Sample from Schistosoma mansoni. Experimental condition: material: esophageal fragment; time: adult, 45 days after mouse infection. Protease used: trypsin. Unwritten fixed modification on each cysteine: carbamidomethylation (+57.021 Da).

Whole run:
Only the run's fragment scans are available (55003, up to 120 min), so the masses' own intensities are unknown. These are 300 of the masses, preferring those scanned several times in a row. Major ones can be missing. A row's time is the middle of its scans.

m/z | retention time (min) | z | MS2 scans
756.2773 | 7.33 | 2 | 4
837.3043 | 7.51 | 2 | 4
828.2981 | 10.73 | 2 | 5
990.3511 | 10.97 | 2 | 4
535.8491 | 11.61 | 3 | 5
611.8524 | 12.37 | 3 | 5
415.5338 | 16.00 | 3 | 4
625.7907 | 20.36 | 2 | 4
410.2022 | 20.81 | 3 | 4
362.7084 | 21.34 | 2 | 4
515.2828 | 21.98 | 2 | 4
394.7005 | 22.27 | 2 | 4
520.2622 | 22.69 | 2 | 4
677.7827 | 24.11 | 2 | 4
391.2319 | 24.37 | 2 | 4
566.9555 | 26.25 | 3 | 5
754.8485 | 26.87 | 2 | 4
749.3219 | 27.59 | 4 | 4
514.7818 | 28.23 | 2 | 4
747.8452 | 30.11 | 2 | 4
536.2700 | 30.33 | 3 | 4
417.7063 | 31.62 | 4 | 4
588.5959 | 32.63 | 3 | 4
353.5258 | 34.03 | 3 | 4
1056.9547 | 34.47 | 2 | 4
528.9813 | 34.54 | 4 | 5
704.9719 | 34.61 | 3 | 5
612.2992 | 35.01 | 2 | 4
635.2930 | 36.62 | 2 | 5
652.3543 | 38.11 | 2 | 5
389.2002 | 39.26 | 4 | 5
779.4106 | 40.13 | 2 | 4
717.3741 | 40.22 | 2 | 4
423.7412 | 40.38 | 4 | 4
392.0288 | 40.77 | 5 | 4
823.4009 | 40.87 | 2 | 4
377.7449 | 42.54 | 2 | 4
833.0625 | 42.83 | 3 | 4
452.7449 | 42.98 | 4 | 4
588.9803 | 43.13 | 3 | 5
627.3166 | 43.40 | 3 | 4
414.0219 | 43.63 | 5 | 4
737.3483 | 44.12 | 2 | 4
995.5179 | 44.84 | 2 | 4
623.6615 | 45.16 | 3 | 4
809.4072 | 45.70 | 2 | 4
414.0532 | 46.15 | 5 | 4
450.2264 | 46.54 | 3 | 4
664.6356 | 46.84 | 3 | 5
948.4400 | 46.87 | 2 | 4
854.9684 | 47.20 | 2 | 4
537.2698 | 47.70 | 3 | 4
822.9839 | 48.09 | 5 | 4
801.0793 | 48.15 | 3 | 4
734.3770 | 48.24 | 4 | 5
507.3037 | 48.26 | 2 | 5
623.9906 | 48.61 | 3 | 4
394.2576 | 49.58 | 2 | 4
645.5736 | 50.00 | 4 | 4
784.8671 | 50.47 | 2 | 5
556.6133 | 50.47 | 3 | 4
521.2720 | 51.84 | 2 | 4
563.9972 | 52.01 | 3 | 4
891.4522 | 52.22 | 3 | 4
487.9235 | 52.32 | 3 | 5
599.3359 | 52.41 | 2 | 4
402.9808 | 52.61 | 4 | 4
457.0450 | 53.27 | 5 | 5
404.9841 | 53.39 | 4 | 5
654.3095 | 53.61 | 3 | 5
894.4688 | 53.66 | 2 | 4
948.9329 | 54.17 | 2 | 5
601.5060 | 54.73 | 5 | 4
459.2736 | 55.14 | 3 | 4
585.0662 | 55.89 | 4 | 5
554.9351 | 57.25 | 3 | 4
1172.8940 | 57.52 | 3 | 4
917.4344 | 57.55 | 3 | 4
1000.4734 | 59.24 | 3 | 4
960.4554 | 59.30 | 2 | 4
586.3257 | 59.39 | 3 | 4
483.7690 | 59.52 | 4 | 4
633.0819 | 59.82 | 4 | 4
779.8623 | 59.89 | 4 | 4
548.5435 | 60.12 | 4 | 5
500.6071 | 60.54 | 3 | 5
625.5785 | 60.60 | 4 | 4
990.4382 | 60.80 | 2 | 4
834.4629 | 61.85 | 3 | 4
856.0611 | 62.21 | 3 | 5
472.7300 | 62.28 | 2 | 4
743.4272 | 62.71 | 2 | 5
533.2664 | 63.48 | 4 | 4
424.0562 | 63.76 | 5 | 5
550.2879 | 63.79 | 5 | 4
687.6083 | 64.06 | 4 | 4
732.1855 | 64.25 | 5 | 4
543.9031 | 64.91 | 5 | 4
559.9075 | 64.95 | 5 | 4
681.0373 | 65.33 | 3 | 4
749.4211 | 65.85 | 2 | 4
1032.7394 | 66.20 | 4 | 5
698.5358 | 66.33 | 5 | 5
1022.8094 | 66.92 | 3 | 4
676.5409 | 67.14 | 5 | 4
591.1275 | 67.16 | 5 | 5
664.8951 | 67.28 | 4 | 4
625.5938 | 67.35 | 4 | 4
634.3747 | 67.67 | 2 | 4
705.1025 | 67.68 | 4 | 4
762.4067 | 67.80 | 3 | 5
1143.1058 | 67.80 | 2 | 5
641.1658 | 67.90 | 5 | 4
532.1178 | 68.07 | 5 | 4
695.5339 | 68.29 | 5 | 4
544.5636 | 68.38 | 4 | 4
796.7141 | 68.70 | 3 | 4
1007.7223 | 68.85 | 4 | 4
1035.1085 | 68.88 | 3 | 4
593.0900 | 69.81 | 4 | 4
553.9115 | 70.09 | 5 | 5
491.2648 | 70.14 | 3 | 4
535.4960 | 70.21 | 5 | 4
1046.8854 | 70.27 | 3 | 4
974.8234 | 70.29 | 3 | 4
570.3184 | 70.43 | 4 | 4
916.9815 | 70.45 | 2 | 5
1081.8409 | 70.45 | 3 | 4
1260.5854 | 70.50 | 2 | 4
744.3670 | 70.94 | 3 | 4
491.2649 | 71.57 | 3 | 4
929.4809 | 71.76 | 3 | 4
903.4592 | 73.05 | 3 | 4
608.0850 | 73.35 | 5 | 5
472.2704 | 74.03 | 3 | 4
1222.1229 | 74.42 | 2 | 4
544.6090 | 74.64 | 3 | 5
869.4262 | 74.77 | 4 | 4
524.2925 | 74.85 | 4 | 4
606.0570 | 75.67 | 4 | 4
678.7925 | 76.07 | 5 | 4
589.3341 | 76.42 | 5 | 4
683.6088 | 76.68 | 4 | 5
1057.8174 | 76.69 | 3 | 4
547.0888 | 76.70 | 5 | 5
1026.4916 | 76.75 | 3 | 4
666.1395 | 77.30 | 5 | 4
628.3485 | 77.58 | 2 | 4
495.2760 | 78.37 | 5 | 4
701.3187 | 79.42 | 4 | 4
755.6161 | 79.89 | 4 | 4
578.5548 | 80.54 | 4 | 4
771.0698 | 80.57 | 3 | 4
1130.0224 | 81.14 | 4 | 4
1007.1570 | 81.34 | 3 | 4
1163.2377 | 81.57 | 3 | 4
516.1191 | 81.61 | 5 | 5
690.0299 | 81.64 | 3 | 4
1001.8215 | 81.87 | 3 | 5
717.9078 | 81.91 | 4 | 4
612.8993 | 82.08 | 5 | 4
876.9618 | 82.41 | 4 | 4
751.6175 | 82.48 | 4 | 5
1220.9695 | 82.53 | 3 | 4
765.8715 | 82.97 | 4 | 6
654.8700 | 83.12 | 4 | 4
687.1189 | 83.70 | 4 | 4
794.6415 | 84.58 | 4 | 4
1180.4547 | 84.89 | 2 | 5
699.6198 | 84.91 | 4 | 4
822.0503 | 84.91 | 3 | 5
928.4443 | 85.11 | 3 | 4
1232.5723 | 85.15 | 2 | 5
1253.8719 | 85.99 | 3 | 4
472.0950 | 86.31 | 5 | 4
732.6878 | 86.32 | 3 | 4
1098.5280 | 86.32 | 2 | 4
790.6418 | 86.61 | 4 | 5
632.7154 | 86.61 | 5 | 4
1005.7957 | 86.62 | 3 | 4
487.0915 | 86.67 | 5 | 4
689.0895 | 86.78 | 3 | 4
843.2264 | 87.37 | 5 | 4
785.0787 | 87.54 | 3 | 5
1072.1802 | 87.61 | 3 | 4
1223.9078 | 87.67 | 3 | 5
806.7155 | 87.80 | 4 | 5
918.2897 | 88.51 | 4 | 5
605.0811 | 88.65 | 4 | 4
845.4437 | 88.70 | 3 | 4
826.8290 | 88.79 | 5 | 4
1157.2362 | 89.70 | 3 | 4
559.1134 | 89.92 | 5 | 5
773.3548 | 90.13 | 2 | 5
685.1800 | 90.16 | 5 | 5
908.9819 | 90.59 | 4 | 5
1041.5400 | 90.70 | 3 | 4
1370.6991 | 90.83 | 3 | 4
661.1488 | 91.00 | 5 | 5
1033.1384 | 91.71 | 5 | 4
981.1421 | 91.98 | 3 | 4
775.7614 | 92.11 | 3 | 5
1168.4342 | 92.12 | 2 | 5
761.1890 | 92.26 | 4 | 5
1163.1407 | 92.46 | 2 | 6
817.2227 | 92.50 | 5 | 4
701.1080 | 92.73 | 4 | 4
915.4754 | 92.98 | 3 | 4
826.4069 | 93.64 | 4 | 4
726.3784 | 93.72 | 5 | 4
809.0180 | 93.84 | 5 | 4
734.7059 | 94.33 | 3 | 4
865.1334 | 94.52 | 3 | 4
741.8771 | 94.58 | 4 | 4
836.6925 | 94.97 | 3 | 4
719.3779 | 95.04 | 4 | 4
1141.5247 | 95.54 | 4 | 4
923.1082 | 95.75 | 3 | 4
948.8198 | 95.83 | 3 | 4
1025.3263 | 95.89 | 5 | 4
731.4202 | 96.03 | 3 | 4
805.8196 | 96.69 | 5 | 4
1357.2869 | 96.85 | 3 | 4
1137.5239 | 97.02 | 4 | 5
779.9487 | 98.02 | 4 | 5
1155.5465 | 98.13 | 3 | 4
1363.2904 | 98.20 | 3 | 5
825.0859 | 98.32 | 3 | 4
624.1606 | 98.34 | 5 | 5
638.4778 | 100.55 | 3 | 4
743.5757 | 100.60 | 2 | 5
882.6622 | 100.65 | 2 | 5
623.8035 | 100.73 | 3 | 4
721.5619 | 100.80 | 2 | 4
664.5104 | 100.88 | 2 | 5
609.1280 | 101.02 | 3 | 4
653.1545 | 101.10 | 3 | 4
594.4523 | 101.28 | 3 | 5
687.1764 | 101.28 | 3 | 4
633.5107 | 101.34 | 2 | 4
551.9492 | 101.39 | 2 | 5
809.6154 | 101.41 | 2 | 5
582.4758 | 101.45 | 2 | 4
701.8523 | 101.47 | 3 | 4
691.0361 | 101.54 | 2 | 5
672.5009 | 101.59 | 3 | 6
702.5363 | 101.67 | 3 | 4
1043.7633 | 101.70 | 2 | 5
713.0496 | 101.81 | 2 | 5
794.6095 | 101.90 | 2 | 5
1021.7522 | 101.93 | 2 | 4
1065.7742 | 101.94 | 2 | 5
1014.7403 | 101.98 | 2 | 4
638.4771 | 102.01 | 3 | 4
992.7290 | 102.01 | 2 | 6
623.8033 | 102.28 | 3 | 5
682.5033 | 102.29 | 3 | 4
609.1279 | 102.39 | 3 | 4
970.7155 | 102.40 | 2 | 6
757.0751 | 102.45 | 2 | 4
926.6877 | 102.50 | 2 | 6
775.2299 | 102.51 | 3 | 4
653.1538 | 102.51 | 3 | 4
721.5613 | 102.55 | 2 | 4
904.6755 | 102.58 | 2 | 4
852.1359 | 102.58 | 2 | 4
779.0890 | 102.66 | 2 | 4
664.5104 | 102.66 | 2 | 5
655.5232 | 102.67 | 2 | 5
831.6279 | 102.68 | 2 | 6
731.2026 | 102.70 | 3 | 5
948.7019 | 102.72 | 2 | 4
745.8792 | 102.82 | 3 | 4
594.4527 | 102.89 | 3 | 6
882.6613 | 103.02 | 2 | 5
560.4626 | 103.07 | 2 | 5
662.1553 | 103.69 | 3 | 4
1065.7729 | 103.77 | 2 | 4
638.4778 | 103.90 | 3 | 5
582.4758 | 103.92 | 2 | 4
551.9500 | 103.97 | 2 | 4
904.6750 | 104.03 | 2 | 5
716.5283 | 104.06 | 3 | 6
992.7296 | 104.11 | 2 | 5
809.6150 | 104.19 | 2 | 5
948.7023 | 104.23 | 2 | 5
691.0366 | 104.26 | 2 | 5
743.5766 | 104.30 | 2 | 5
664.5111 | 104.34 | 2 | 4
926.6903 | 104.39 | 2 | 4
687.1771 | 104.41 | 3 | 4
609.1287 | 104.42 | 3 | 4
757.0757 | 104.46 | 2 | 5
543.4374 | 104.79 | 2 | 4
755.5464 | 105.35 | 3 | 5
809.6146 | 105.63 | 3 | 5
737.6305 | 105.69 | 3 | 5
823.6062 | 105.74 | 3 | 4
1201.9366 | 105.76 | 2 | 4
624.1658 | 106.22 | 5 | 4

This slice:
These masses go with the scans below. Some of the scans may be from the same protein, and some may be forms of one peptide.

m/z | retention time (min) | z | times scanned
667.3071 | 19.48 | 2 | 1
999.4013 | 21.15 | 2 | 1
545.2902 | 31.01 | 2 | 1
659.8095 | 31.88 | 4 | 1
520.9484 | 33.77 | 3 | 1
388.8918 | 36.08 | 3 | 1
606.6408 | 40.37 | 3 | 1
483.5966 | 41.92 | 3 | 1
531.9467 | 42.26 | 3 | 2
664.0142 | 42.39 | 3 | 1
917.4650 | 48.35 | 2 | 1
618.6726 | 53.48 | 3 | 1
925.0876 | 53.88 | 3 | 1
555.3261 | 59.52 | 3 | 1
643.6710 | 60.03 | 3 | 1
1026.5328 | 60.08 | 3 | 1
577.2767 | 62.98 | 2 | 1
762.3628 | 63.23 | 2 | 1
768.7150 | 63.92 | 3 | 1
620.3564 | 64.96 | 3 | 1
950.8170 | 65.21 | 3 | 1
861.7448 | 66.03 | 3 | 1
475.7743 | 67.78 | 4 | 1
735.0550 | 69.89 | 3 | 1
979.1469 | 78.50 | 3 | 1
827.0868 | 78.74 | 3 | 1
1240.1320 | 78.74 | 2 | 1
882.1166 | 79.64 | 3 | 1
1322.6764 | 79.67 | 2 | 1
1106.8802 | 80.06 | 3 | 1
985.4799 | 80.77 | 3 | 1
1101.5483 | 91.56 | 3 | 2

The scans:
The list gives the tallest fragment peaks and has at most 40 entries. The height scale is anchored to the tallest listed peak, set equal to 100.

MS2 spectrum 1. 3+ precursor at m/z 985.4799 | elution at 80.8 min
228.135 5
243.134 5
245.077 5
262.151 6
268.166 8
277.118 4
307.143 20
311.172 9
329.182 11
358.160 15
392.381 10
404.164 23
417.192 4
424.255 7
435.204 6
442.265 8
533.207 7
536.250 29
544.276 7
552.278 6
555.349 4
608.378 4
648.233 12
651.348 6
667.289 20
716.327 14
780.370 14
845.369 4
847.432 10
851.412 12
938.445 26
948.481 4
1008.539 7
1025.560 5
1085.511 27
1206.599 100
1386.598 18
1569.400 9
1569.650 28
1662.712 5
Assigned peaks: 307.143: y2+ +CK, 435.204: y3+ +Q, 536.250: y4+ +T, 667.289: y5+ +M, 780.370: y6+ +L, 851.412: y7+ +A, 938.445: y8+ +S, 1085.511: y9+ +F, 1386.598: y12+ +GDE, 1662.712: y14+ +FE, 228.135: b2+ +IN, 329.182: b3+ +T, 442.265: b4+ +L, 555.349: b5+ +L, 1025.560: b10+, 417.192: y3-H2O+, 311.172: b3-H2O+, 424.255: b4-H2O+, 608.378: b6-H2O+, 1008.539: b10-NH3+, 245.077: int DE, 268.166: int PGL, 277.118: int FE, 544.276: int PGLFE
ID: INTLLANGEVPGLFEGDEFSALMTQCK
Reliability: 99%
Protein: Dynein heavy chain, cytoplasmic (A0A3Q0KQP0)

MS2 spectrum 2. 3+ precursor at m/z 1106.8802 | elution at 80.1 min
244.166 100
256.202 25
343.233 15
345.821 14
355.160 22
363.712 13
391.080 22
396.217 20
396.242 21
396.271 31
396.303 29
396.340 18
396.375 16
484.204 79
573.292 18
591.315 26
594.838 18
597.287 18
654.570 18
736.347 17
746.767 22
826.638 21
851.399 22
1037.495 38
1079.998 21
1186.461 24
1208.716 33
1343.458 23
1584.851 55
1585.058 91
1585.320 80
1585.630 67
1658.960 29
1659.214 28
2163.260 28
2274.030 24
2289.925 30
Assigned peaks: 244.166: y2+ +PK, 343.233: y3+ +V, 591.315: y5+ +TM[Oxidation], 851.399: y7+ +ME, 1037.495: y9+ +SV, 484.204: b5-NH3+, 355.160: int PEQ, 597.287: int PEQEI
ID: GETVNETSIAESLPEQEILIQSVMETM[Oxidation]VPK
Reliability: 55%
Not ruled out: other (45%)
Protein: Dynein heavy chain, cytoplasmic (A0A3Q0KQP0), if the peptide is right

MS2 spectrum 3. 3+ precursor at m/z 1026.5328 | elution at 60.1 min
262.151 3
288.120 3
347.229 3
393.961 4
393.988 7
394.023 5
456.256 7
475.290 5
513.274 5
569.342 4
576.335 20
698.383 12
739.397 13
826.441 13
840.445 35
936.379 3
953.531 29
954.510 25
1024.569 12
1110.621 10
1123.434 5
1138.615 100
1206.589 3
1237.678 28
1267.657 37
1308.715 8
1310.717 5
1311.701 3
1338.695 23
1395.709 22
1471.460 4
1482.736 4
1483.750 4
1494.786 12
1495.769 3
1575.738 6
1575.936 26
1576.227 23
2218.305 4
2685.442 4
Assigned peaks: 347.229: y3+ +TVK, 475.290: y4+ +Q, 576.335: y5+ +T, 739.397: y6+ +Y, 840.445: y7+ +T, 953.531: y8+ +I, 1024.569: y9+ +A, 1237.678: y11+ +VN, 1308.715: y12+ +A, 1494.786: y14+ +GE, 456.256: b4+, 569.342: b5+ +L, 698.383: b6+ +E, 826.441: b7+ +Q, 954.510: b8+ +Q, 513.274: b9++ +A, 1138.615: b10+ +I, 1267.657: b11+ +E, 1338.695: b12+ +A, 1395.709: b13+ +G, 1482.736: b14+ +S, 1110.621: a10+, 288.120: int TGE, 1483.750: b14+ isotope
ID: ARLDLEQQAIEAGSTGEAVNAITYTQTVK
Reliability: 99%
Protein: Dynein heavy chain, cytoplasmic (A0A3Q0KQP0)

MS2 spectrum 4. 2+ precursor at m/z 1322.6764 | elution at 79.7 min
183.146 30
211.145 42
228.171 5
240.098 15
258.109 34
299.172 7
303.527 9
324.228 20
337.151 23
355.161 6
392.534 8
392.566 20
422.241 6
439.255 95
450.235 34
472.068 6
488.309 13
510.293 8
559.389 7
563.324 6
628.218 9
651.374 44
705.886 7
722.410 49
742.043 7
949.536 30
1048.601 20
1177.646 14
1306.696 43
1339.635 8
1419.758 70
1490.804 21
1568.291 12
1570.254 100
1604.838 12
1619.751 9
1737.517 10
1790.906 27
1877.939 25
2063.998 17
Assigned peaks: 488.309: y4+, 651.374: y5+ +Y, 722.410: y6+ +A, 949.536: y8+ +NL, 1048.601: y9+ +V, 1177.646: y10+ +E, 1306.696: y11+ +E, 1419.758: y12+ +I, 1490.804: y13+ +A, 1604.838: y14+ +N, 1790.906: y16+ +DA, 1877.939: y17+ +S, 2063.998: y19+ +DA, 258.109: b2+ +EQ, 355.161: b3+ +P, 228.171: y2-H2O+, 240.098: b2-H2O+, 337.151: b3-H2O+, 450.235: b4-H2O+, 563.324: b5-H2O+, 211.145: int PL, 299.172: int NAI, 324.228: int PLL, 439.255: int PLLD, 510.293: int PLLDA
ID: EQPLLDASDANAIEEVNLAYEIVK
Reliability: 99%
Protein: Dynein heavy chain, cytoplasmic (A0A3Q0KQP0)

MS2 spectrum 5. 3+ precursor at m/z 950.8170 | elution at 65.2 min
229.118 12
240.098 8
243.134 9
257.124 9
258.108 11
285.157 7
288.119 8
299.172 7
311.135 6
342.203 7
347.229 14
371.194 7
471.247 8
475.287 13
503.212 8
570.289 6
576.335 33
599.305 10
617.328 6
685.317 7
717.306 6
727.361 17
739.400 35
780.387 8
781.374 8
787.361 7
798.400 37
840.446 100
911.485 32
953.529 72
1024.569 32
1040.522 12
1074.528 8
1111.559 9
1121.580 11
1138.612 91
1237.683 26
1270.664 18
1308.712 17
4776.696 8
Against scan 3, this peptide measures about 227.15 Da lighter. The peaks in common include that scan's y4+, y5+, y6+, y7+, y8+, y9+, y11+ and y12+. Shifted by that mass: that scan's b5+ to 342.203 (b3+ here), b6+ to 471.247 (b4+ here), b7+ to 599.305 (b5+ here), b8+ to 727.361 (b6+ here), b10+ to 911.485 (b8+ here).
Assigned peaks: 347.229: y3+ +TVK, 475.287: y4+ +Q, 576.335: y5+ +T, 739.400: y6+ +Y, 840.446: y7+ +T, 953.529: y8+ +I, 1024.569: y9+ +A, 1138.612: y10+ +N, 1237.683: y11+ +V, 1308.712: y12+ +A, 229.118: b2+ +LD, 342.203: b3+ +L, 471.247: b4+ +E, 599.305: b5+ +Q, 727.361: b6+ +Q, 798.400: b7+ +A, 911.485: b8+ +I, 1040.522: b9+ +E, 1111.559: b10+ +A, 1121.580: y10-NH3+, 780.387: b7-H2O+, 781.374: b7-NH3+, 240.098: int EQ-H2O, 243.134: int LE, 257.124: int QQ, 258.108: int EQ, 285.157: int AVN, 288.119: int TGE, 299.172: int NAI, 371.194: int LEQ
ID: LDLEQQAIEAGSTGEAVNAITYTQTVK
Reliability: 99%
Protein: Dynein heavy chain, cytoplasmic (A0A3Q0KQP0)

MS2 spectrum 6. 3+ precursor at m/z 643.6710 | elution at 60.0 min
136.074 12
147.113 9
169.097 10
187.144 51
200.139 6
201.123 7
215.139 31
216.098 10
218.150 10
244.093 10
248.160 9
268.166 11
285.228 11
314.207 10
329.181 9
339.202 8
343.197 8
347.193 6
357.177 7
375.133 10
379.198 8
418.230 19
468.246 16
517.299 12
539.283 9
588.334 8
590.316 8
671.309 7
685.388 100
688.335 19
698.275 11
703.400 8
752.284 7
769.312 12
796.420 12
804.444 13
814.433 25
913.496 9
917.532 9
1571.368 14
Assigned peaks: 147.113: y1+ +K, 218.150: y2+ +A, 347.193: y3+ +E, 418.230: y4+ +A, 517.299: y5+ +V, 588.334: y6+ +A, 685.388: y7+ +P, 343.197: y7++, 814.433: y8+ +E, 913.496: y9+ +V, 215.139: b2+ +TL, 314.207: b3+ +V, 688.335: b6+ +MNE, 200.139: y2-H2O+, 201.123: y2-NH3+, 329.181: y3-H2O+, 796.420: y8-H2O+, 671.309: b6-NH3+, 187.144: a2+, 169.097: int PA, 216.098: int SQ, 244.093: int NE, 268.166: int PAV, 339.202: int PAVA, 357.177: int NEL, 375.133: int MNE, 468.246: int PAVAE, 539.283: int PAVAEA
ID: TLVMNELSQVEPAVAEAK
Reliability: 99%
Protein: Dynein heavy chain, cytoplasmic (A0A3Q0KQP0)

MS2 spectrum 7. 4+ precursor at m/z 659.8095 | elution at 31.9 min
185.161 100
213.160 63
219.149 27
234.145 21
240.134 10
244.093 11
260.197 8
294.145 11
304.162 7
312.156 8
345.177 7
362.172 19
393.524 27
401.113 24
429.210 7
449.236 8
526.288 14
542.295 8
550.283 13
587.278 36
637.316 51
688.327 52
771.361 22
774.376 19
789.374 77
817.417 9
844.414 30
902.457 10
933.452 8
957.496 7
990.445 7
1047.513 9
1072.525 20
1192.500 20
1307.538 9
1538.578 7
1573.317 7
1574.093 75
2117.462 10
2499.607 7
Assigned peaks: 234.145: y2+ +SK, 449.236: y4+ +SQ, 550.283: y5+ +T, 637.316: y6+ +S, 774.376: y7+ +H, 990.445: y9+ +DT, 1192.500: y11+ +SD, 1307.538: y12+ +D, 213.160: b2+ +VL, 345.177: y3-NH3+, 429.210: y8-H2O++
ID: VLLGQKDQFDANDSDDTHSTSQSK
Reliability: 90%
Protein: Dynein heavy chain, cytoplasmic (A0A3Q0KQP0)

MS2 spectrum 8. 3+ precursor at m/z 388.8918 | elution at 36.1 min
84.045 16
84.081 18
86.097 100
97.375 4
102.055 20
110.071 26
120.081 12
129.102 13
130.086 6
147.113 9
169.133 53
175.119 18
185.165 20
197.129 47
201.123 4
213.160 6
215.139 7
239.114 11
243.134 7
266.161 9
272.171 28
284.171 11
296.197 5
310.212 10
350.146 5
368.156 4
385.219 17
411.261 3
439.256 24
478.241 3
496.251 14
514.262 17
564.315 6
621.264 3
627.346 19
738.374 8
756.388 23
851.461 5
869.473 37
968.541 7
Assigned peaks: 147.113: y1+ +K, 284.171: y2+ +H, 385.219: y3+ +T, 514.262: y4+ +E, 627.346: y5+ +I, 756.388: y6+ +E, 869.473: y7+ +I, 968.541: y8+ +V, 197.129: b2+ +VP, 296.197: b3+ +V, 129.102: y1-H2O+, 130.086: y1-NH3+, 266.161: y2-H2O+, 496.251: y4-H2O+, 738.374: y6-H2O+, 851.461: y7-H2O+, 169.133: a2+, 185.165: int VI-CO, 213.160: int VI, 215.139: int IE-CO, 239.114: int TH, 243.134: int IE, 310.212: int PVI, 350.146: int ETH-H2O, 368.156: int ETH, 439.256: int PVIE, 84.045: E-H2O immonium, 84.081: K-NH3 immonium, 86.097: L/I immonium, 102.055: E immonium, 110.071: H immonium
ID: VPVIEIETHK
Reliability: 99%
Protein: Dynein heavy chain, cytoplasmic (A0A3Q0KQP0)

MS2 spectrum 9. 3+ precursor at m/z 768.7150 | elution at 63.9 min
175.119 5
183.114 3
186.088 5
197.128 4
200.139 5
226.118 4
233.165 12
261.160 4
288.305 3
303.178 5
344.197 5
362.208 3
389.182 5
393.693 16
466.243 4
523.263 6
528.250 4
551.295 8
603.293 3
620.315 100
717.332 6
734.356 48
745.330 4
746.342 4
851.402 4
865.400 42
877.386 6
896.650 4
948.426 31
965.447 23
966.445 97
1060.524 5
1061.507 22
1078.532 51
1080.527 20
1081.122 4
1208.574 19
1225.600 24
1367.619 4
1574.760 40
Assigned peaks: 175.119: y1+ +R, 303.178: y3+ +AG, 466.243: y4+ +Y, 523.263: y5+ +G, 620.315: y6+ +P, 734.356: y7+ +N, 865.400: y8+ +M, 966.445: y9+ +T, 551.295: b5+, 965.447: b9+, 1078.532: b10+ +I, 1225.600: b11+ +F, 603.293: y6-NH3+, 717.332: y7-NH3+, 746.342: b7-NH3+, 877.386: b8-NH3+, 948.426: b9-NH3+, 1060.524: b10-H2O+, 1061.507: b10-NH3+, 1208.574: b11-NH3+, 200.139: a2+, 233.165: int IF-CO, 261.160: int IF, 344.197: int FIT-H2O, 362.208: int FIT, 389.182: int PGYA, 528.250: int PDMAI
ID: QVSVHPDMAIFITMNPGYAGR
Reliability: 99%
Protein: Dynein heavy chain, cytoplasmic (A0A3Q0KQP0)

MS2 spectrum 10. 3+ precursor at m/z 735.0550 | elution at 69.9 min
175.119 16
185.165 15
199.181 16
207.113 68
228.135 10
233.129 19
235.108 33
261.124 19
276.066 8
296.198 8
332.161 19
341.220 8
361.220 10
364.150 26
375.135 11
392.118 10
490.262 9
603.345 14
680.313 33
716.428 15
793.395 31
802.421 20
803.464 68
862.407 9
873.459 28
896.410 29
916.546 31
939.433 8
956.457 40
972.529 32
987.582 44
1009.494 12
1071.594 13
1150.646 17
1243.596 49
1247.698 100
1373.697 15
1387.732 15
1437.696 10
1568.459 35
Assigned peaks: 175.119: y1+ +R, 361.220: y3+ +SV, 490.262: y4+ +E, 603.345: y5+ +I, 716.428: y6+ +L, 803.464: y7+ +S, 916.546: y8+ +I, 987.582: y9+ +A, 1150.646: y10+ +Y, 1247.698: y11+ +P, 680.313: b6+, 793.395: b7+ +L, 956.457: b8+ +Y, 939.433: b8-NH3+, 233.129: int YP-CO, 261.124: int YP, 332.161: int PYA
ID: AHQTNQLYPYAISLIESVR
Reliability: 99%
Protein: Dynein heavy chain, cytoplasmic (A0A3Q0KQP0)
Apparently also in the isolation window: SFEIVQITSQVVAGTNHFVK/3 at m/z 735.40, with 235.108: b2+, 364.150: b3+, 802.421: y7+, 873.459: y8+, 972.529: y9+, 1071.594: y10+, 1387.732: y13+

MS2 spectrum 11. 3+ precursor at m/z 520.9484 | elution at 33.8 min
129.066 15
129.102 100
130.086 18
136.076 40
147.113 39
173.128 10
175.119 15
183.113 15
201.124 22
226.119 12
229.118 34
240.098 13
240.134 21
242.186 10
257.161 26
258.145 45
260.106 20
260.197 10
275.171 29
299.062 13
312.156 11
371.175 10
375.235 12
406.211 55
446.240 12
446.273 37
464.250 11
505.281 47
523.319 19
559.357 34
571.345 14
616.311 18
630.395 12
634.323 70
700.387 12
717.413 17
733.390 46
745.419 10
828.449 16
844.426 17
Assigned peaks: 147.113: y1+ +K, 275.171: y2+ +Q, 406.211: y3+ +M, 505.281: y4+ +V, 634.323: y5+ +E, 733.390: y6+ +V, 242.186: b2+ +IK, 571.345: b5+ +ETV, 700.387: b6+ +E, 828.449: b7+ +Q, 129.102: y1-H2O+, 130.086: y1-NH3+, 257.161: y2-H2O+, 258.145: y2-NH3+, 616.311: y5-H2O+, 844.426: y7-NH3+, 173.128: int TV-CO, 183.113: int TV-H2O, 201.124: int TV, 229.118: int VE, 260.106: int MQ
ID: IKETVEQVEVMQK
Reliability: 99%
Protein: Dynein heavy chain, cytoplasmic (A0A3Q0KQP0)
Apparently also in the isolation window: KAYTPQENALATVR/3 at m/z 521.28, with 175.119: y1+, 375.235: y3+, 446.273: y4+, 464.250: b4+, 559.357: y5+, 630.395: y6+

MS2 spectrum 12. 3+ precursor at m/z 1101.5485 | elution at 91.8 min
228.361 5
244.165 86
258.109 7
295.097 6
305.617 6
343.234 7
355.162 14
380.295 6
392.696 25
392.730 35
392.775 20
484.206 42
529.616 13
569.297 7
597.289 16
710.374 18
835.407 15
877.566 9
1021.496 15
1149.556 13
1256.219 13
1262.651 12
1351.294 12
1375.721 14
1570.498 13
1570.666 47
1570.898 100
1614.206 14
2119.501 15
Assigned peaks: 244.165: y2+ +PK, 343.234: y3+ +V, 835.407: y7+, 1021.496: y9+ +SV, 1149.556: y10+ +Q, 1262.651: y11+ +I, 1375.721: y12+ +L, 484.206: b5-NH3+, 355.162: int PEQ, 597.289: int PEQEI, 710.374: int PEQEIL
ID: GETVNETSIAESLPEQEILIQSVMETMVPK
Reliability: 60%
Not ruled out: other (40%)
Protein: Dynein heavy chain, cytoplasmic (A0A3Q0KQP0), if the peptide is right

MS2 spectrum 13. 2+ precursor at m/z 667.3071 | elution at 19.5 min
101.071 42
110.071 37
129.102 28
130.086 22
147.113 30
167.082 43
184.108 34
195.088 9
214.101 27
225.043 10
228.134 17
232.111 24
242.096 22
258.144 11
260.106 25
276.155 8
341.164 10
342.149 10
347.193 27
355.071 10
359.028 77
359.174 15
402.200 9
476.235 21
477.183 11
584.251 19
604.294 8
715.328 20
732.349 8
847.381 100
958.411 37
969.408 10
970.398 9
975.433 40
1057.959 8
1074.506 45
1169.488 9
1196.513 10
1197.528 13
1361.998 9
Assigned peaks: 147.113: y1+ +K, 276.155: y2+ +E, 347.193: y3+ +A, 476.235: y4+ +E, 604.294: y5+ +Q, 732.349: y6+ +Q, 847.381: y7+ +D, 975.433: y8+ +Q, 1074.506: y9+ +V, 260.106: b2+ +QM, 359.174: b3+ +V, 129.102: y1-H2O+, 130.086: y1-NH3+, 258.144: y2-H2O+, 715.328: y6-NH3+, 958.411: y8-NH3+, 242.096: b2-H2O+, 341.164: b3-H2O+, 342.149: b3-NH3+, 584.251: b5-H2O+, 969.408: b8-H2O+, 970.398: b8-NH3+, 1169.488: b10-H2O+, 101.071: a1+, 232.111: a2+, 228.134: int VQ
ID: QMVQDQQEAEK
Reliability: 99%
Protein: Dynein heavy chain, cytoplasmic (A0A3Q0KQP0)

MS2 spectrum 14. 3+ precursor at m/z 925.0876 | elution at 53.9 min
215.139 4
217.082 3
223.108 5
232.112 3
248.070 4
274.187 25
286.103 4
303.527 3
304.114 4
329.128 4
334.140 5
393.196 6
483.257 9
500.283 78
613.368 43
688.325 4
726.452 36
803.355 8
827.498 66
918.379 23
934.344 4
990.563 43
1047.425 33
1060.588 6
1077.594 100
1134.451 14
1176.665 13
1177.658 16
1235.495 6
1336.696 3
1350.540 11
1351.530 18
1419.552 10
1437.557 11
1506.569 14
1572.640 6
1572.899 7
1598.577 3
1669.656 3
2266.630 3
Assigned peaks: 274.187: y2+ +VR, 500.283: y4+ +PE, 613.368: y5+ +L, 726.452: y6+ +I, 827.498: y7+ +T, 990.563: y8+ +Y, 1077.594: y9+ +S, 1176.665: y10+ +V, 1336.696: y11+ +C, 688.325: b6+, 803.355: b7+ +D, 918.379: b8+ +D, 1047.425: b9+ +E, 1134.451: b10+ +S, 1235.495: b11+ +T, 1350.540: b12+ +D, 1437.557: b13+ +S, 483.257: y4-NH3+, 1419.552: b13-H2O+, 215.139: int TI, 217.082: int ES, 248.070: int SC, 286.103: int STD-H2O, 304.114: int STD, 1177.658: y10+ isotope
ID: LSTRDDDDESTDSCVSYTILPEVR
Reliability: 99%
Protein: Dynein heavy chain, cytoplasmic (A0A3Q0KQP0)

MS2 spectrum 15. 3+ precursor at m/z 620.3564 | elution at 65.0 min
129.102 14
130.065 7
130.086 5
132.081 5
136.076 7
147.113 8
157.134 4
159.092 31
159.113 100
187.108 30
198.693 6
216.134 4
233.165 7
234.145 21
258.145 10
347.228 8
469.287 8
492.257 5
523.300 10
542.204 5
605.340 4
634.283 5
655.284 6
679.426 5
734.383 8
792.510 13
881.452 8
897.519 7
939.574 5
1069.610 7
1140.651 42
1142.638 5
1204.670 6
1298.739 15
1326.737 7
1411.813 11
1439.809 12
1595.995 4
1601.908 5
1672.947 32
Assigned peaks: 147.113: y1+ +K, 234.145: y2+ +S, 347.228: y3+ +L, 734.383: y6+ +SNW, 881.452: y7+ +F, 1204.670: y10+ +PIL, 1601.908: y13+ +LQR, 1672.947: y14+ +A, 187.108: b2+ +SV, 258.145: b3+ +A, 129.102: y1-H2O+, 130.086: y1-NH3+, 216.134: y2-H2O+, 159.113: a2+, 469.287: int ALQR, 159.092: W immonium
ID: SVALQRPILFSNWLSK
Reliability: 99%
Protein: Dynein heavy chain, cytoplasmic (A0A3Q0KQP0)

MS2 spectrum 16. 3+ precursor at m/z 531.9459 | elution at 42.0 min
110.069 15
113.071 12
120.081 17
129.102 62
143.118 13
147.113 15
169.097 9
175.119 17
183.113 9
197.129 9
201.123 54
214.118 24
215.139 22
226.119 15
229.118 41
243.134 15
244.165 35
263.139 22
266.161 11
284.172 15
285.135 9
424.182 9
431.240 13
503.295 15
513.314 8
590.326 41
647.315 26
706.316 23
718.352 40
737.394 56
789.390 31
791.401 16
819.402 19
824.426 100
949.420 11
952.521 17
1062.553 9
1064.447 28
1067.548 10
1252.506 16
Assigned peaks: 175.119: y1+ +R, 503.295: y4+ +SQL, 590.326: y5+ +S, 737.394: y6+ +F, 824.426: y7+ +S, 952.521: y8+ +K, 1067.548: y9+ +D, 214.118: b3+ +GGV, 120.081: F immonium
ID: GGVLEADKSFSSQLR
Reliability: 99%
Protein: Dynein heavy chain, cytoplasmic (A0A3Q0KQP0)
Apparently also in the isolation window: VEIGMDCAASEFHK/3 at m/z 531.91, with 147.113: y1+, 229.118: b2+, 284.172: y2+, 431.240: y3+, 647.315: y5+, 718.352: y6+, 789.390: y7+, 949.420: y8+, 1064.447: y9+, 1252.506: y11+

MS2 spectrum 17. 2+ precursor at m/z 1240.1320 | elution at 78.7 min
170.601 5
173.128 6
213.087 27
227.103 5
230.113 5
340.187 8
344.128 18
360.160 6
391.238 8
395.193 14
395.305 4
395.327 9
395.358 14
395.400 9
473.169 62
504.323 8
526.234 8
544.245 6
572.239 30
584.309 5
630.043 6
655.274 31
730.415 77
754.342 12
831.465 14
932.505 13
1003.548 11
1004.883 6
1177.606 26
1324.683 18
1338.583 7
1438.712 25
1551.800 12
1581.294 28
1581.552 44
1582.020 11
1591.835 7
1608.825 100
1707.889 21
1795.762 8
Assigned peaks: 391.238: y3+ +MLK, 504.323: y4+ +L, 730.415: y6+ +PE, 831.465: y7+ +T, 932.505: y8+ +T, 1003.548: y9+ +A, 1177.606: y11+ +SS, 1324.683: y12+ +F, 1438.712: y13+ +N, 1551.800: y14+ +L, 1608.825: y15+ +G, 1707.889: y16+ +V, 544.245: b5+, 1591.835: y15-NH3+, 395.193: b4-H2O+, 526.234: b5-H2O+, 655.274: b6-H2O+, 754.342: b7-H2O+, 173.128: a2+, 213.087: int PD, 227.103: int PE, 340.187: int PEL, 344.128: int PDM, 360.160: int MEV, 473.169: int PDME, 572.239: int PDMEV, 584.309: int PELML
ID: SLPDMEVVGLNFSSATTPELMLK
Reliability: 99%
Protein: Dynein heavy chain, cytoplasmic (A0A3Q0KQP0)

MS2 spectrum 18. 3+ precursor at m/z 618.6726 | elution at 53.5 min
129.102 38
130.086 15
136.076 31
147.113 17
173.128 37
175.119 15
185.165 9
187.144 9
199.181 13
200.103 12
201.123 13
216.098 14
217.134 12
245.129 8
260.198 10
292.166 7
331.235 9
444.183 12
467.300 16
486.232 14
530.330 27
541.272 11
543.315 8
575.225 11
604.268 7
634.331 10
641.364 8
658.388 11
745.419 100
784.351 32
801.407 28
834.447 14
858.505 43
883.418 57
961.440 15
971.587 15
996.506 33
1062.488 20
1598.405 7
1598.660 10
Assigned peaks: 147.113: y1+ +K, 260.198: y2+ +I, 331.235: y3+ +A, 530.330: y5+ +AQ, 658.388: y6+ +Q, 745.419: y7+ +S, 858.505: y8+ +I, 971.587: y9+ +L, 292.166: b2+ +YK, 784.351: b6+, 883.418: b7+ +V, 996.506: b8+ +L, 129.102: y1-H2O+, 130.086: y1-NH3+, 641.364: y6-NH3+, 173.128: int IS-CO, 200.103: int QA, 201.123: int IS, 216.098: int SQ, 136.076: Y immonium
ID: YKEEYAVLISQAQAIK
Reliability: 99%
Protein: Dynein heavy chain, cytoplasmic (A0A3Q0KQP0)

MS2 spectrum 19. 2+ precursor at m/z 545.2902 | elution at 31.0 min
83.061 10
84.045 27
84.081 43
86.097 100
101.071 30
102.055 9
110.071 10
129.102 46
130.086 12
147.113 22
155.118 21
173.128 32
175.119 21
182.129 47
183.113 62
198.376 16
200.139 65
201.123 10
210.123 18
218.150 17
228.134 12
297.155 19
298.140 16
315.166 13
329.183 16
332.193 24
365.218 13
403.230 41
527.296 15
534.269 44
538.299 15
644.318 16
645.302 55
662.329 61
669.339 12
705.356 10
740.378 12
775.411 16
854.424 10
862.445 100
Assigned peaks: 147.113: y1+ +K, 218.150: y2+ +A, 332.193: y3+ +N, 403.230: y4+ +A, 534.269: y5+ +M, 662.329: y6+ +Q, 775.411: y7+ +I, 862.445: y8+ +S, 228.134: b2+ +QV, 315.166: b3+ +S, 129.102: y1-H2O+, 130.086: y1-NH3+, 201.123: y2-NH3+, 645.302: y6-NH3+, 210.123: b2-H2O+, 297.155: b3-H2O+, 298.140: b3-NH3+, 538.299: b5-H2O+, 669.339: b6-H2O+, 740.378: b7-H2O+, 854.424: b8-H2O+, 101.071: a1+, 200.139: a2+, 329.183: int SIQ, 84.045: Q-NH3 immonium, 84.081: K-NH3 immonium, 86.097: L/I immonium
ID: QVSIQMANAK
Reliability: 99%
Protein: Dynein heavy chain, cytoplasmic (A0A3Q0KQP0)

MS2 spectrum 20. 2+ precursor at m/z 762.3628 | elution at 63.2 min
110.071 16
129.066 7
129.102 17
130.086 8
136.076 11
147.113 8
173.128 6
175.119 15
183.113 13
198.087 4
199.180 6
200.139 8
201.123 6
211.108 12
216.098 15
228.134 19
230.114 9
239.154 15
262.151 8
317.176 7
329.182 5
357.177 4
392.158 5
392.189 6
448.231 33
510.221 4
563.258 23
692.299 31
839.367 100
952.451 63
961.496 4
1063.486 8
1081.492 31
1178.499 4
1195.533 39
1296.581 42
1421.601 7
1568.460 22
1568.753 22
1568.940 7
Assigned peaks: 175.119: y1+ +R, 262.151: y2+ +S, 448.231: y3+ +W, 563.258: y4+ +D, 692.299: y5+ +E, 839.367: y6+ +F, 952.451: y7+ +L, 1081.492: y8+ +E, 1195.533: y9+ +N, 1296.581: y10+ +T, 228.134: b2+ +LN, 329.182: b3+ +T, 1063.486: y8-H2O+, 211.108: b2-NH3+, 200.139: a2+, 198.087: int NT-H2O, 216.098: int NT, 357.177: int NEL
ID: LNTNELFEDWSR
Reliability: 99%
Protein: Dynein heavy chain, cytoplasmic (A0A3Q0KQP0)

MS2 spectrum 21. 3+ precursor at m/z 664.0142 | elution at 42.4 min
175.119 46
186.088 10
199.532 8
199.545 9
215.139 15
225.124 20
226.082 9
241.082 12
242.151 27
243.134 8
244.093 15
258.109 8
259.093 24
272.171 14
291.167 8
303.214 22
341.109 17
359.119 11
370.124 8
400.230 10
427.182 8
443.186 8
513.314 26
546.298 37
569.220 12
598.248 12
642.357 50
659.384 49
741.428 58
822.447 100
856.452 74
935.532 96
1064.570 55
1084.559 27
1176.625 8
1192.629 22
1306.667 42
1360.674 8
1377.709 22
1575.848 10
Assigned peaks: 175.119: y1+ +R, 303.214: y2+ +K, 546.298: y4+ +NE, 659.384: y5+ +I, 822.447: y6+ +Y, 935.532: y7+ +L, 1064.570: y8+ +E, 1192.629: y9+ +Q, 1306.667: y10+ +N, 1377.709: y11+ +A, 242.151: b2+ +LQ, 642.357: y5-NH3+, 1360.674: y11-NH3+, 225.124: b2-NH3+, 186.088: int AN, 215.139: int EL-CO, 241.082: int EE-H2O, 243.134: int EL, 258.109: int QE, 259.093: int EE, 443.186: int ANQE
ID: LQEELANQELYINEKR
Reliability: 99%
Protein: Dynein heavy chain, cytoplasmic (A0A3Q0KQP0)
Apparently also in the isolation window: QDDIDVEIQPR/2 at m/z 664.33, with 244.093: b2+, 272.171: y2+, 359.119: b3+, 400.230: y3+, 513.314: y4+, 741.428: y6+, 856.452: y7+, 1084.559: y9+

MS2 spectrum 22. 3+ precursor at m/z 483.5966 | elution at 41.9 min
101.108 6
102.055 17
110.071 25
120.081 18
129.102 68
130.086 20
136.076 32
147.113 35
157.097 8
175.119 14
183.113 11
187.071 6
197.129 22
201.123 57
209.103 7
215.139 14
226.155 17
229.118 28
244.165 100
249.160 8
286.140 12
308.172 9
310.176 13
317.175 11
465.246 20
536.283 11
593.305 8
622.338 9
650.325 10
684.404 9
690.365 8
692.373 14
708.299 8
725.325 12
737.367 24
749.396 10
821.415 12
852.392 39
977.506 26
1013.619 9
Assigned peaks: 147.113: y1+ +K, 244.165: y2+ +P, 229.118: b2+ +VE, 286.140: b3+ +G, 977.506: b10+, 129.102: y1-H2O+, 130.086: y1-NH3+, 226.155: y2-H2O+, 201.123: a2+, 308.172: int VAH, 465.246: int HVID, 101.108: K immonium, 102.055: E immonium, 110.071: H immonium
ID: VEGVEGVAHVIDPK
Reliability: 90%
Protein: Dynein heavy chain, cytoplasmic (A0A3Q0KQP0)

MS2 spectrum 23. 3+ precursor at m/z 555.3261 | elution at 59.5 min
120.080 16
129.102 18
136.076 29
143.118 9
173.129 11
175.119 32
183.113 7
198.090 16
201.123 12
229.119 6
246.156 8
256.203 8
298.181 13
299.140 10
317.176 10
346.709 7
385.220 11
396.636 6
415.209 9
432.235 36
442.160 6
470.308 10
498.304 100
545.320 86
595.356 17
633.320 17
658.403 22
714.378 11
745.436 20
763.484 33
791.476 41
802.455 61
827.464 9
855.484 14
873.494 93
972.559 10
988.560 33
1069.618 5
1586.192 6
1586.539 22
Assigned peaks: 175.119: y1+ +R, 246.156: y2+ +A, 432.235: y3+ +W, 545.320: y4+ +I, 658.403: y5+ +I, 745.436: y6+ +S, 802.455: y7+ +G, 873.494: y8+ +A, 972.559: y9+ +V, 1069.618: y10+ +P, 385.220: b3+ +LRD, 498.304: b4+ +L, 595.356: b5+ +P, 298.181: b5++, 346.709: b6++ +P, 791.476: b7+ +V, 415.209: y3-NH3+, 855.484: y8-H2O+, 988.560: b10-H2O+, 470.308: a4+, 763.484: a7+, 173.129: int SI-CO, 183.113: int SI-H2O, 201.123: int SI, 229.119: int DL
ID: LRDLPPVAGSIIWAR
Reliability: 99%
Protein: Dynein heavy chain, cytoplasmic (A0A3Q0KQP0)

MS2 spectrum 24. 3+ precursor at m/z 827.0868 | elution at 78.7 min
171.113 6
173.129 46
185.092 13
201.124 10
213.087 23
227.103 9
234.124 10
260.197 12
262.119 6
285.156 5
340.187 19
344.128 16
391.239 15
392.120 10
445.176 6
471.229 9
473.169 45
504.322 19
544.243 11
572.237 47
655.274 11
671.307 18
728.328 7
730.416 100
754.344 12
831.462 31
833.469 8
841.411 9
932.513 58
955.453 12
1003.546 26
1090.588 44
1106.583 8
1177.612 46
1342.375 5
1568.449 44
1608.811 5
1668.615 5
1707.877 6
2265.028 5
Same neutral mass as scan 17, in a different charge state and at about the same time. The peaks in common include that scan's y4+, y6+, y7+, y8+, y9+, y11+, y15+ and y16+.
Assigned peaks: 260.197: y2+ +LK, 391.239: y3+ +M, 504.322: y4+ +L, 730.416: y6+ +PE, 831.462: y7+ +T, 932.513: y8+ +T, 1003.546: y9+ +A, 1090.588: y10+ +S, 1177.612: y11+ +S, 1608.811: y15+, 1707.877: y16+ +V, 201.124: b2+ +SL, 544.243: b5+ +PDM, 655.274: b6-H2O+, 754.344: b7-H2O+, 173.129: a2+, 171.113: int GL, 185.092: int PD-CO, 213.087: int PD, 227.103: int PE, 234.124: int NF-CO, 262.119: int NF, 285.156: int GLN, 340.187: int PEL, 344.128: int PDM, 471.229: int PELM, 473.169: int PDME, 572.237: int PDMEV, 671.307: int PDMEVV
ID: SLPDMEVVGLNFSSATTPELMLK
Reliability: 99%
Protein: Dynein heavy chain, cytoplasmic (A0A3Q0KQP0)

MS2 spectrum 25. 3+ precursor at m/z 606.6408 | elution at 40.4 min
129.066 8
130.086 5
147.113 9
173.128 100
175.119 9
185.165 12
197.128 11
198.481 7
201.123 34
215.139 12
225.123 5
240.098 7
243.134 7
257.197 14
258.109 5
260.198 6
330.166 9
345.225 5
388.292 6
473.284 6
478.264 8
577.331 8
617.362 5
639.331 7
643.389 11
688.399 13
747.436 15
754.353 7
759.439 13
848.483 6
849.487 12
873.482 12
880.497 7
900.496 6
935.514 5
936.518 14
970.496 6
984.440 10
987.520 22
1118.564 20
Assigned peaks: 147.113: y1+ +K, 260.198: y2+ +L, 388.292: y3+ +K, 617.362: y5+ +ND, 688.399: y6+ +A, 759.439: y7+ +A, 873.482: y8+ +N, 987.520: y9+ +N, 1118.564: y10+ +M, 201.123: b2+ +SL, 330.166: b3+ +E, 130.086: y1-NH3+, 970.496: y9-NH3+, 173.128: a2+, 215.139: int LE-CO, 225.123: int LE-H2O, 240.098: int EQ-H2O, 243.134: int LE, 258.109: int EQ
ID: SLELEQMNNAANDKLK
Reliability: 99%
Protein: Dynein heavy chain, cytoplasmic (A0A3Q0KQP0)
Apparently also in the isolation window: AGFSTGIVTTTR/2 at m/z 605.82, with 129.066: b2+, 175.119: y1+, 478.264: y4+, 577.331: y5+, 747.436: y7+, 848.483: y8+, 935.514: y9+

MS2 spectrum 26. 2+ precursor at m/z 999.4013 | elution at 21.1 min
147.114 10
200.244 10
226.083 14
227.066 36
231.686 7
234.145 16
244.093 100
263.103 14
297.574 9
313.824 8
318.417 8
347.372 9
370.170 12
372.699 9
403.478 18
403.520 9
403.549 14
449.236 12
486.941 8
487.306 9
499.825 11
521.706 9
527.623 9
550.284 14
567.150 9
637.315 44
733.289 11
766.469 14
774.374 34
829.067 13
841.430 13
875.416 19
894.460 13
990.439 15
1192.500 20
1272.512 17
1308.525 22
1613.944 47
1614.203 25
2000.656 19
Relative to scan 7, the neutral mass is about 638.42 Da lighter. The peaks in common include that scan's y2+, y4+, y5+, y6+, y7+, y9+ and y11+.
Assigned peaks: 147.114: y1+ +K, 234.145: y2+ +S, 449.236: y4+ +SQ, 550.284: y5+ +T, 637.315: y6+ +S, 774.374: y7+ +H, 875.416: y8+ +T, 990.439: y9+ +D, 1192.500: y11+ +SD, 244.093: b2+ +DQ, 226.083: b2-H2O+, 227.066: b2-NH3+, 263.103: int FD
ID: DQFDANDSDDTHSTSQSK
Reliability: 99%
Protein: Dynein heavy chain, cytoplasmic (A0A3Q0KQP0)

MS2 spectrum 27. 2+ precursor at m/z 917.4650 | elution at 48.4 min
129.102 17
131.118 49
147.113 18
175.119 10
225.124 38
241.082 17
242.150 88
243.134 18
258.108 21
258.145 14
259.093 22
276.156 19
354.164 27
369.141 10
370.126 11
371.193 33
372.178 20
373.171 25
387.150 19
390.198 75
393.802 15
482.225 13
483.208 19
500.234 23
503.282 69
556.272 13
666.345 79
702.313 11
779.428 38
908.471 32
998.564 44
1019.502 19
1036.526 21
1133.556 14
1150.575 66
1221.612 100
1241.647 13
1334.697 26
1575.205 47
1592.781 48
Compared with scan 21, the neutral mass is about 156.11 Da lighter. Shared peaks include that scan's b2+. Moved by the same mass: scan 21's y2+ to 147.113 (y1+ here), y4+ to 390.198 (y3+ here), y5+ to 503.282 (y4+ here), y6+ to 666.345 (y5+ here), y7+ to 779.428 (y6+ here).
Assigned peaks: 147.113: y1+ +K, 276.156: y2+ +E, 390.198: y3+ +N, 503.282: y4+ +I, 666.345: y5+ +Y, 779.428: y6+ +L, 908.471: y7+ +E, 1036.526: y8+ +Q, 1150.575: y9+ +N, 1221.612: y10+ +A, 1334.697: y11+ +L, 1592.781: y13+ +EE, 242.150: b2+ +LQ, 371.193: b3+ +E, 500.234: b4+ +E, 129.102: y1-H2O+, 258.145: y2-H2O+, 373.171: y3-NH3+, 1019.502: y8-NH3+, 1133.556: y9-NH3+, 225.124: b2-NH3+, 354.164: b3-NH3+, 482.225: b4-H2O+, 483.208: b4-NH3+, 241.082: int EE-H2O, 243.134: int EL, 258.108: int QE, 259.093: int EE, 369.141: int QEE-H2O, 372.178: int EEL, 387.150: int QEE
ID: LQEELANQELYINEK
Reliability: 99%
Protein: Dynein heavy chain, cytoplasmic (A0A3Q0KQP0)

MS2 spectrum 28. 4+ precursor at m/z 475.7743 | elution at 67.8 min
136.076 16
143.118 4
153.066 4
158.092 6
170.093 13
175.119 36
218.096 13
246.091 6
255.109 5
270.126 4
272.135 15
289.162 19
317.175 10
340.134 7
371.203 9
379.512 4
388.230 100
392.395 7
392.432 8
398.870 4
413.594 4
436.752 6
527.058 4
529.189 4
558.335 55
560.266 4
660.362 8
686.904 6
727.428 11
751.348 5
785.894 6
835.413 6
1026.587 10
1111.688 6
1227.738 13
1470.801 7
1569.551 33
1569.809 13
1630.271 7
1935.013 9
Assigned peaks: 175.119: y1+ +R, 289.162: y2+ +N, 388.230: y3+ +V, 558.335: y5+ +GI, 1227.738: y11+, 246.091: b2+ +NM, 560.266: b4+ +KW, 158.092: y1-NH3+, 272.135: y2-NH3+, 371.203: y3-NH3+, 218.096: a2+
ID: NMKWLGFRVPLGIVNR
Reliability: 90%
Protein: Dynein heavy chain, cytoplasmic (A0A3Q0KQP0)

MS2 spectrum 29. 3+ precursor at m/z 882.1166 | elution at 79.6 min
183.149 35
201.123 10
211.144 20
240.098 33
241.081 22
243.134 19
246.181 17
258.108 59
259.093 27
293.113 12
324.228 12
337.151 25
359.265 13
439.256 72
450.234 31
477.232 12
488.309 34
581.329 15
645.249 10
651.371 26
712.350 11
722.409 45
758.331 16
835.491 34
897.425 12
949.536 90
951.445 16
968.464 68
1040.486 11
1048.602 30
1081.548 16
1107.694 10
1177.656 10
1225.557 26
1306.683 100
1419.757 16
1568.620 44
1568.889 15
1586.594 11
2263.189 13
The same neutral mass as scan 4, in a different charge state and at about the same time. Shared peaks include scan 4's y4+, y5+, y6+, y8+, y9+, y10+, y11+ and y12+.
Assigned peaks: 246.181: y2+ +VK, 359.265: y3+ +I, 488.309: y4+ +E, 651.371: y5+ +Y, 722.409: y6+ +A, 835.491: y7+ +L, 949.536: y8+ +N, 1048.602: y9+ +V, 1177.656: y10+ +E, 1306.683: y11+ +E, 1419.757: y12+ +I, 258.108: b2+ +EQ, 581.329: b5+ +PLL, 1040.486: b10+, 1225.557: b12+ +NA, 240.098: b2-H2O+, 241.081: b2-NH3+, 337.151: b3-H2O+, 450.234: b4-H2O+, 951.445: b9-H2O+, 183.149: int PL-CO, 211.144: int PL, 243.134: int IE, 259.093: int EE, 293.113: int YE, 324.228: int PLL, 439.256: int PLLD, 477.232: int LAYE
ID: EQPLLDASDANAIEEVNLAYEIVK
Reliability: 99%
Protein: Dynein heavy chain, cytoplasmic (A0A3Q0KQP0)

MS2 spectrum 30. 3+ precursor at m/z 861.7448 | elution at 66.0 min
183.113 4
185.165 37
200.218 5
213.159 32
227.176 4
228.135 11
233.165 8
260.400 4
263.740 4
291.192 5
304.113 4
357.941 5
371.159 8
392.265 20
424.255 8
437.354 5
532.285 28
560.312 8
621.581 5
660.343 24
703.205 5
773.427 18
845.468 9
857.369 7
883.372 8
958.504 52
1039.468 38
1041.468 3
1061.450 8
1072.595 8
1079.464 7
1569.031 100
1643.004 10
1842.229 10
Assigned peaks: 532.285: y5+, 660.343: y6+ +Q, 773.427: y7+ +L, 958.504: y9+ +NA, 304.113: b3+ +TSD
ID: TSDFEDKLDDAQFLNALQSGVNR
Reliability: 60%
Not ruled out: other (40%)
Protein: Dynein heavy chain, cytoplasmic (A0A3Q0KQP0), if the peptide is right

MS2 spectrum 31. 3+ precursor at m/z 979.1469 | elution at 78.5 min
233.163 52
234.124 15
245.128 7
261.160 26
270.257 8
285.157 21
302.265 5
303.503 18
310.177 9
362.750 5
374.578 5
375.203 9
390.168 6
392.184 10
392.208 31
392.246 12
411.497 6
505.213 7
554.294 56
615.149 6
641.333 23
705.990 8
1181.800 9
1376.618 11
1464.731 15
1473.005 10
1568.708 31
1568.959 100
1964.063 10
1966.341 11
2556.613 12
Assigned peaks: 310.177: y2+ +YK, 554.294: y4+ +PF, 641.333: y5+ +S, 1464.731: y13+, 261.160: b2+ +FL, 375.203: b3+ +N, 233.163: a2+, 390.168: int PYE
ID: FLNFSDGSPYETLHSTISNAISPFYK
Reliability: 60%
Not ruled out: other (40%)
Protein: Dynein heavy chain, cytoplasmic (A0A3Q0KQP0), if the peptide is right

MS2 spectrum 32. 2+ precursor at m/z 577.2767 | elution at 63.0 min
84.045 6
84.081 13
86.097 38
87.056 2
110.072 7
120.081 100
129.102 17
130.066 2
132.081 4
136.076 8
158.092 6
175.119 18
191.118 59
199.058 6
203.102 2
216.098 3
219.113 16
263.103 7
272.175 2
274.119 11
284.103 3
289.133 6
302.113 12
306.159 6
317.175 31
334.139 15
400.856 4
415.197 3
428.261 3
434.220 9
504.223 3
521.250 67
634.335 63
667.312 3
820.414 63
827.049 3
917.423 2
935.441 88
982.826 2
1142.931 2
Assigned peaks: 175.119: y1+ +R, 306.159: y2+ +M, 434.220: y3+ +Q, 521.250: y4+ +S, 634.335: y5+ +L, 820.414: y6+ +W, 935.441: y7+ +D, 219.113: b2+ +AF, 334.139: b3+ +D, 158.092: y1-NH3+, 289.133: y2-NH3+, 504.223: y4-NH3+, 917.423: y7-H2O+, 191.118: a2+, 216.098: int SQ, 263.103: int FD, 274.119: int DW-CO, 302.113: int DW, 415.197: int DWL, 84.045: Q-NH3 immonium, 86.097: L/I immonium, 120.081: F immonium
ID: AFDWLSQMR
Reliability: 99%
Protein: Dynein heavy chain, cytoplasmic (A0A3Q0KQP0)

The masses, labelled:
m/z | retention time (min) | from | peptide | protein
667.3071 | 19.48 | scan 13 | QMVQDQQEAEK | Dynein heavy chain, cytoplasmic (A0A3Q0KQP0)
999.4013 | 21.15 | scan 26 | DQFDANDSDDTHSTSQSK | Dynein heavy chain, cytoplasmic (A0A3Q0KQP0)
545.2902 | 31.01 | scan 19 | QVSIQMANAK | Dynein heavy chain, cytoplasmic (A0A3Q0KQP0)
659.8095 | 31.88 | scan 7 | VLLGQKDQFDANDSDDTHSTSQSK | Dynein heavy chain, cytoplasmic (A0A3Q0KQP0)
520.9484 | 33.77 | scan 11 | IKETVEQVEVMQK | Dynein heavy chain, cytoplasmic (A0A3Q0KQP0)
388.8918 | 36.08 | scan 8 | VPVIEIETHK | Dynein heavy chain, cytoplasmic (A0A3Q0KQP0)
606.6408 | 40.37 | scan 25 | SLELEQMNNAANDKLK | Dynein heavy chain, cytoplasmic (A0A3Q0KQP0)
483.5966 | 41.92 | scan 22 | VEGVEGVAHVIDPK | Dynein heavy chain, cytoplasmic (A0A3Q0KQP0)
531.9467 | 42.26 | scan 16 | GGVLEADKSFSSQLR | Dynein heavy chain, cytoplasmic (A0A3Q0KQP0)
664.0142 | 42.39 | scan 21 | LQEELANQELYINEKR | Dynein heavy chain, cytoplasmic (A0A3Q0KQP0)
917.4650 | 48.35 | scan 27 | LQEELANQELYINEK | Dynein heavy chain, cytoplasmic (A0A3Q0KQP0)
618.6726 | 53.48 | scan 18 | YKEEYAVLISQAQAIK | Dynein heavy chain, cytoplasmic (A0A3Q0KQP0)
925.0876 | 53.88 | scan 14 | LSTRDDDDESTDSCVSYTILPEVR | Dynein heavy chain, cytoplasmic (A0A3Q0KQP0)
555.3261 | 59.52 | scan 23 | LRDLPPVAGSIIWAR | Dynein heavy chain, cytoplasmic (A0A3Q0KQP0)
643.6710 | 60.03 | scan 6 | TLVMNELSQVEPAVAEAK | Dynein heavy chain, cytoplasmic (A0A3Q0KQP0)
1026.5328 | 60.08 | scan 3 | ARLDLEQQAIEAGSTGEAVNAITYTQTVK | Dynein heavy chain, cytoplasmic (A0A3Q0KQP0)
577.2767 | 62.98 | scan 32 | AFDWLSQMR | Dynein heavy chain, cytoplasmic (A0A3Q0KQP0)
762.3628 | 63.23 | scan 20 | LNTNELFEDWSR | Dynein heavy chain, cytoplasmic (A0A3Q0KQP0)
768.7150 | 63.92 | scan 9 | QVSVHPDMAIFITMNPGYAGR | Dynein heavy chain, cytoplasmic (A0A3Q0KQP0)
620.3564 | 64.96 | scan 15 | SVALQRPILFSNWLSK | Dynein heavy chain, cytoplasmic (A0A3Q0KQP0)
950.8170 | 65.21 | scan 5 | LDLEQQAIEAGSTGEAVNAITYTQTVK | Dynein heavy chain, cytoplasmic (A0A3Q0KQP0)
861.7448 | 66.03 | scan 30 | TSDFEDKLDDAQFLNALQSGVNR (uncertain) | Dynein heavy chain, cytoplasmic (A0A3Q0KQP0), if the peptide is right
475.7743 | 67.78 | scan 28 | NMKWLGFRVPLGIVNR | Dynein heavy chain, cytoplasmic (A0A3Q0KQP0)
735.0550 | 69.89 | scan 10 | AHQTNQLYPYAISLIESVR | Dynein heavy chain, cytoplasmic (A0A3Q0KQP0)
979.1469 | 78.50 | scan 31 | FLNFSDGSPYETLHSTISNAISPFYK (uncertain) | Dynein heavy chain, cytoplasmic (A0A3Q0KQP0), if the peptide is right
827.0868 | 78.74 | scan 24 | SLPDMEVVGLNFSSATTPELMLK | Dynein heavy chain, cytoplasmic (A0A3Q0KQP0)
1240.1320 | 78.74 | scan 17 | SLPDMEVVGLNFSSATTPELMLK | Dynein heavy chain, cytoplasmic (A0A3Q0KQP0)
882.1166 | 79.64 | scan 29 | EQPLLDASDANAIEEVNLAYEIVK | Dynein heavy chain, cytoplasmic (A0A3Q0KQP0)
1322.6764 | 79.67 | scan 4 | EQPLLDASDANAIEEVNLAYEIVK | Dynein heavy chain, cytoplasmic (A0A3Q0KQP0)
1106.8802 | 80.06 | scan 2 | GETVNETSIAESLPEQEILIQSVMETM[Oxidation]VPK (uncertain) | Dynein heavy chain, cytoplasmic (A0A3Q0KQP0), if the peptide is right
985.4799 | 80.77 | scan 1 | INTLLANGEVPGLFEGDEFSALMTQCK | Dynein heavy chain, cytoplasmic (A0A3Q0KQP0)
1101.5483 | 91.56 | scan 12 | GETVNETSIAESLPEQEILIQSVMETMVPK (uncertain) | Dynein heavy chain, cytoplasmic (A0A3Q0KQP0), if the peptide is right

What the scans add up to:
- Scans 1, 3, 4, 5, 6, 7, 8, 9, 10, 11, 13, 14, 15, 16, 17, 18, 19, 20, 21, 22, 23, 24, 25, 26, 27, 28, 29 and 32: 26 peptides of Dynein heavy chain, cytoplasmic (A0A3Q0KQP0). These scans cover residues 77-100, 115-129, 521-544, 651-665, 706-717, 772-806, 947-970, 1172-1200, 1872-1880, 1893-1902, 2042-2062, 2298-2311, 2624-2633, 2683-2705, 2936-2951, 3080-3106, 3281-3293, 3299-3325, 3333-3366 and 3520-3535 of its 4769 residues. Scans 2, 12, 30 and 31 may belong here too.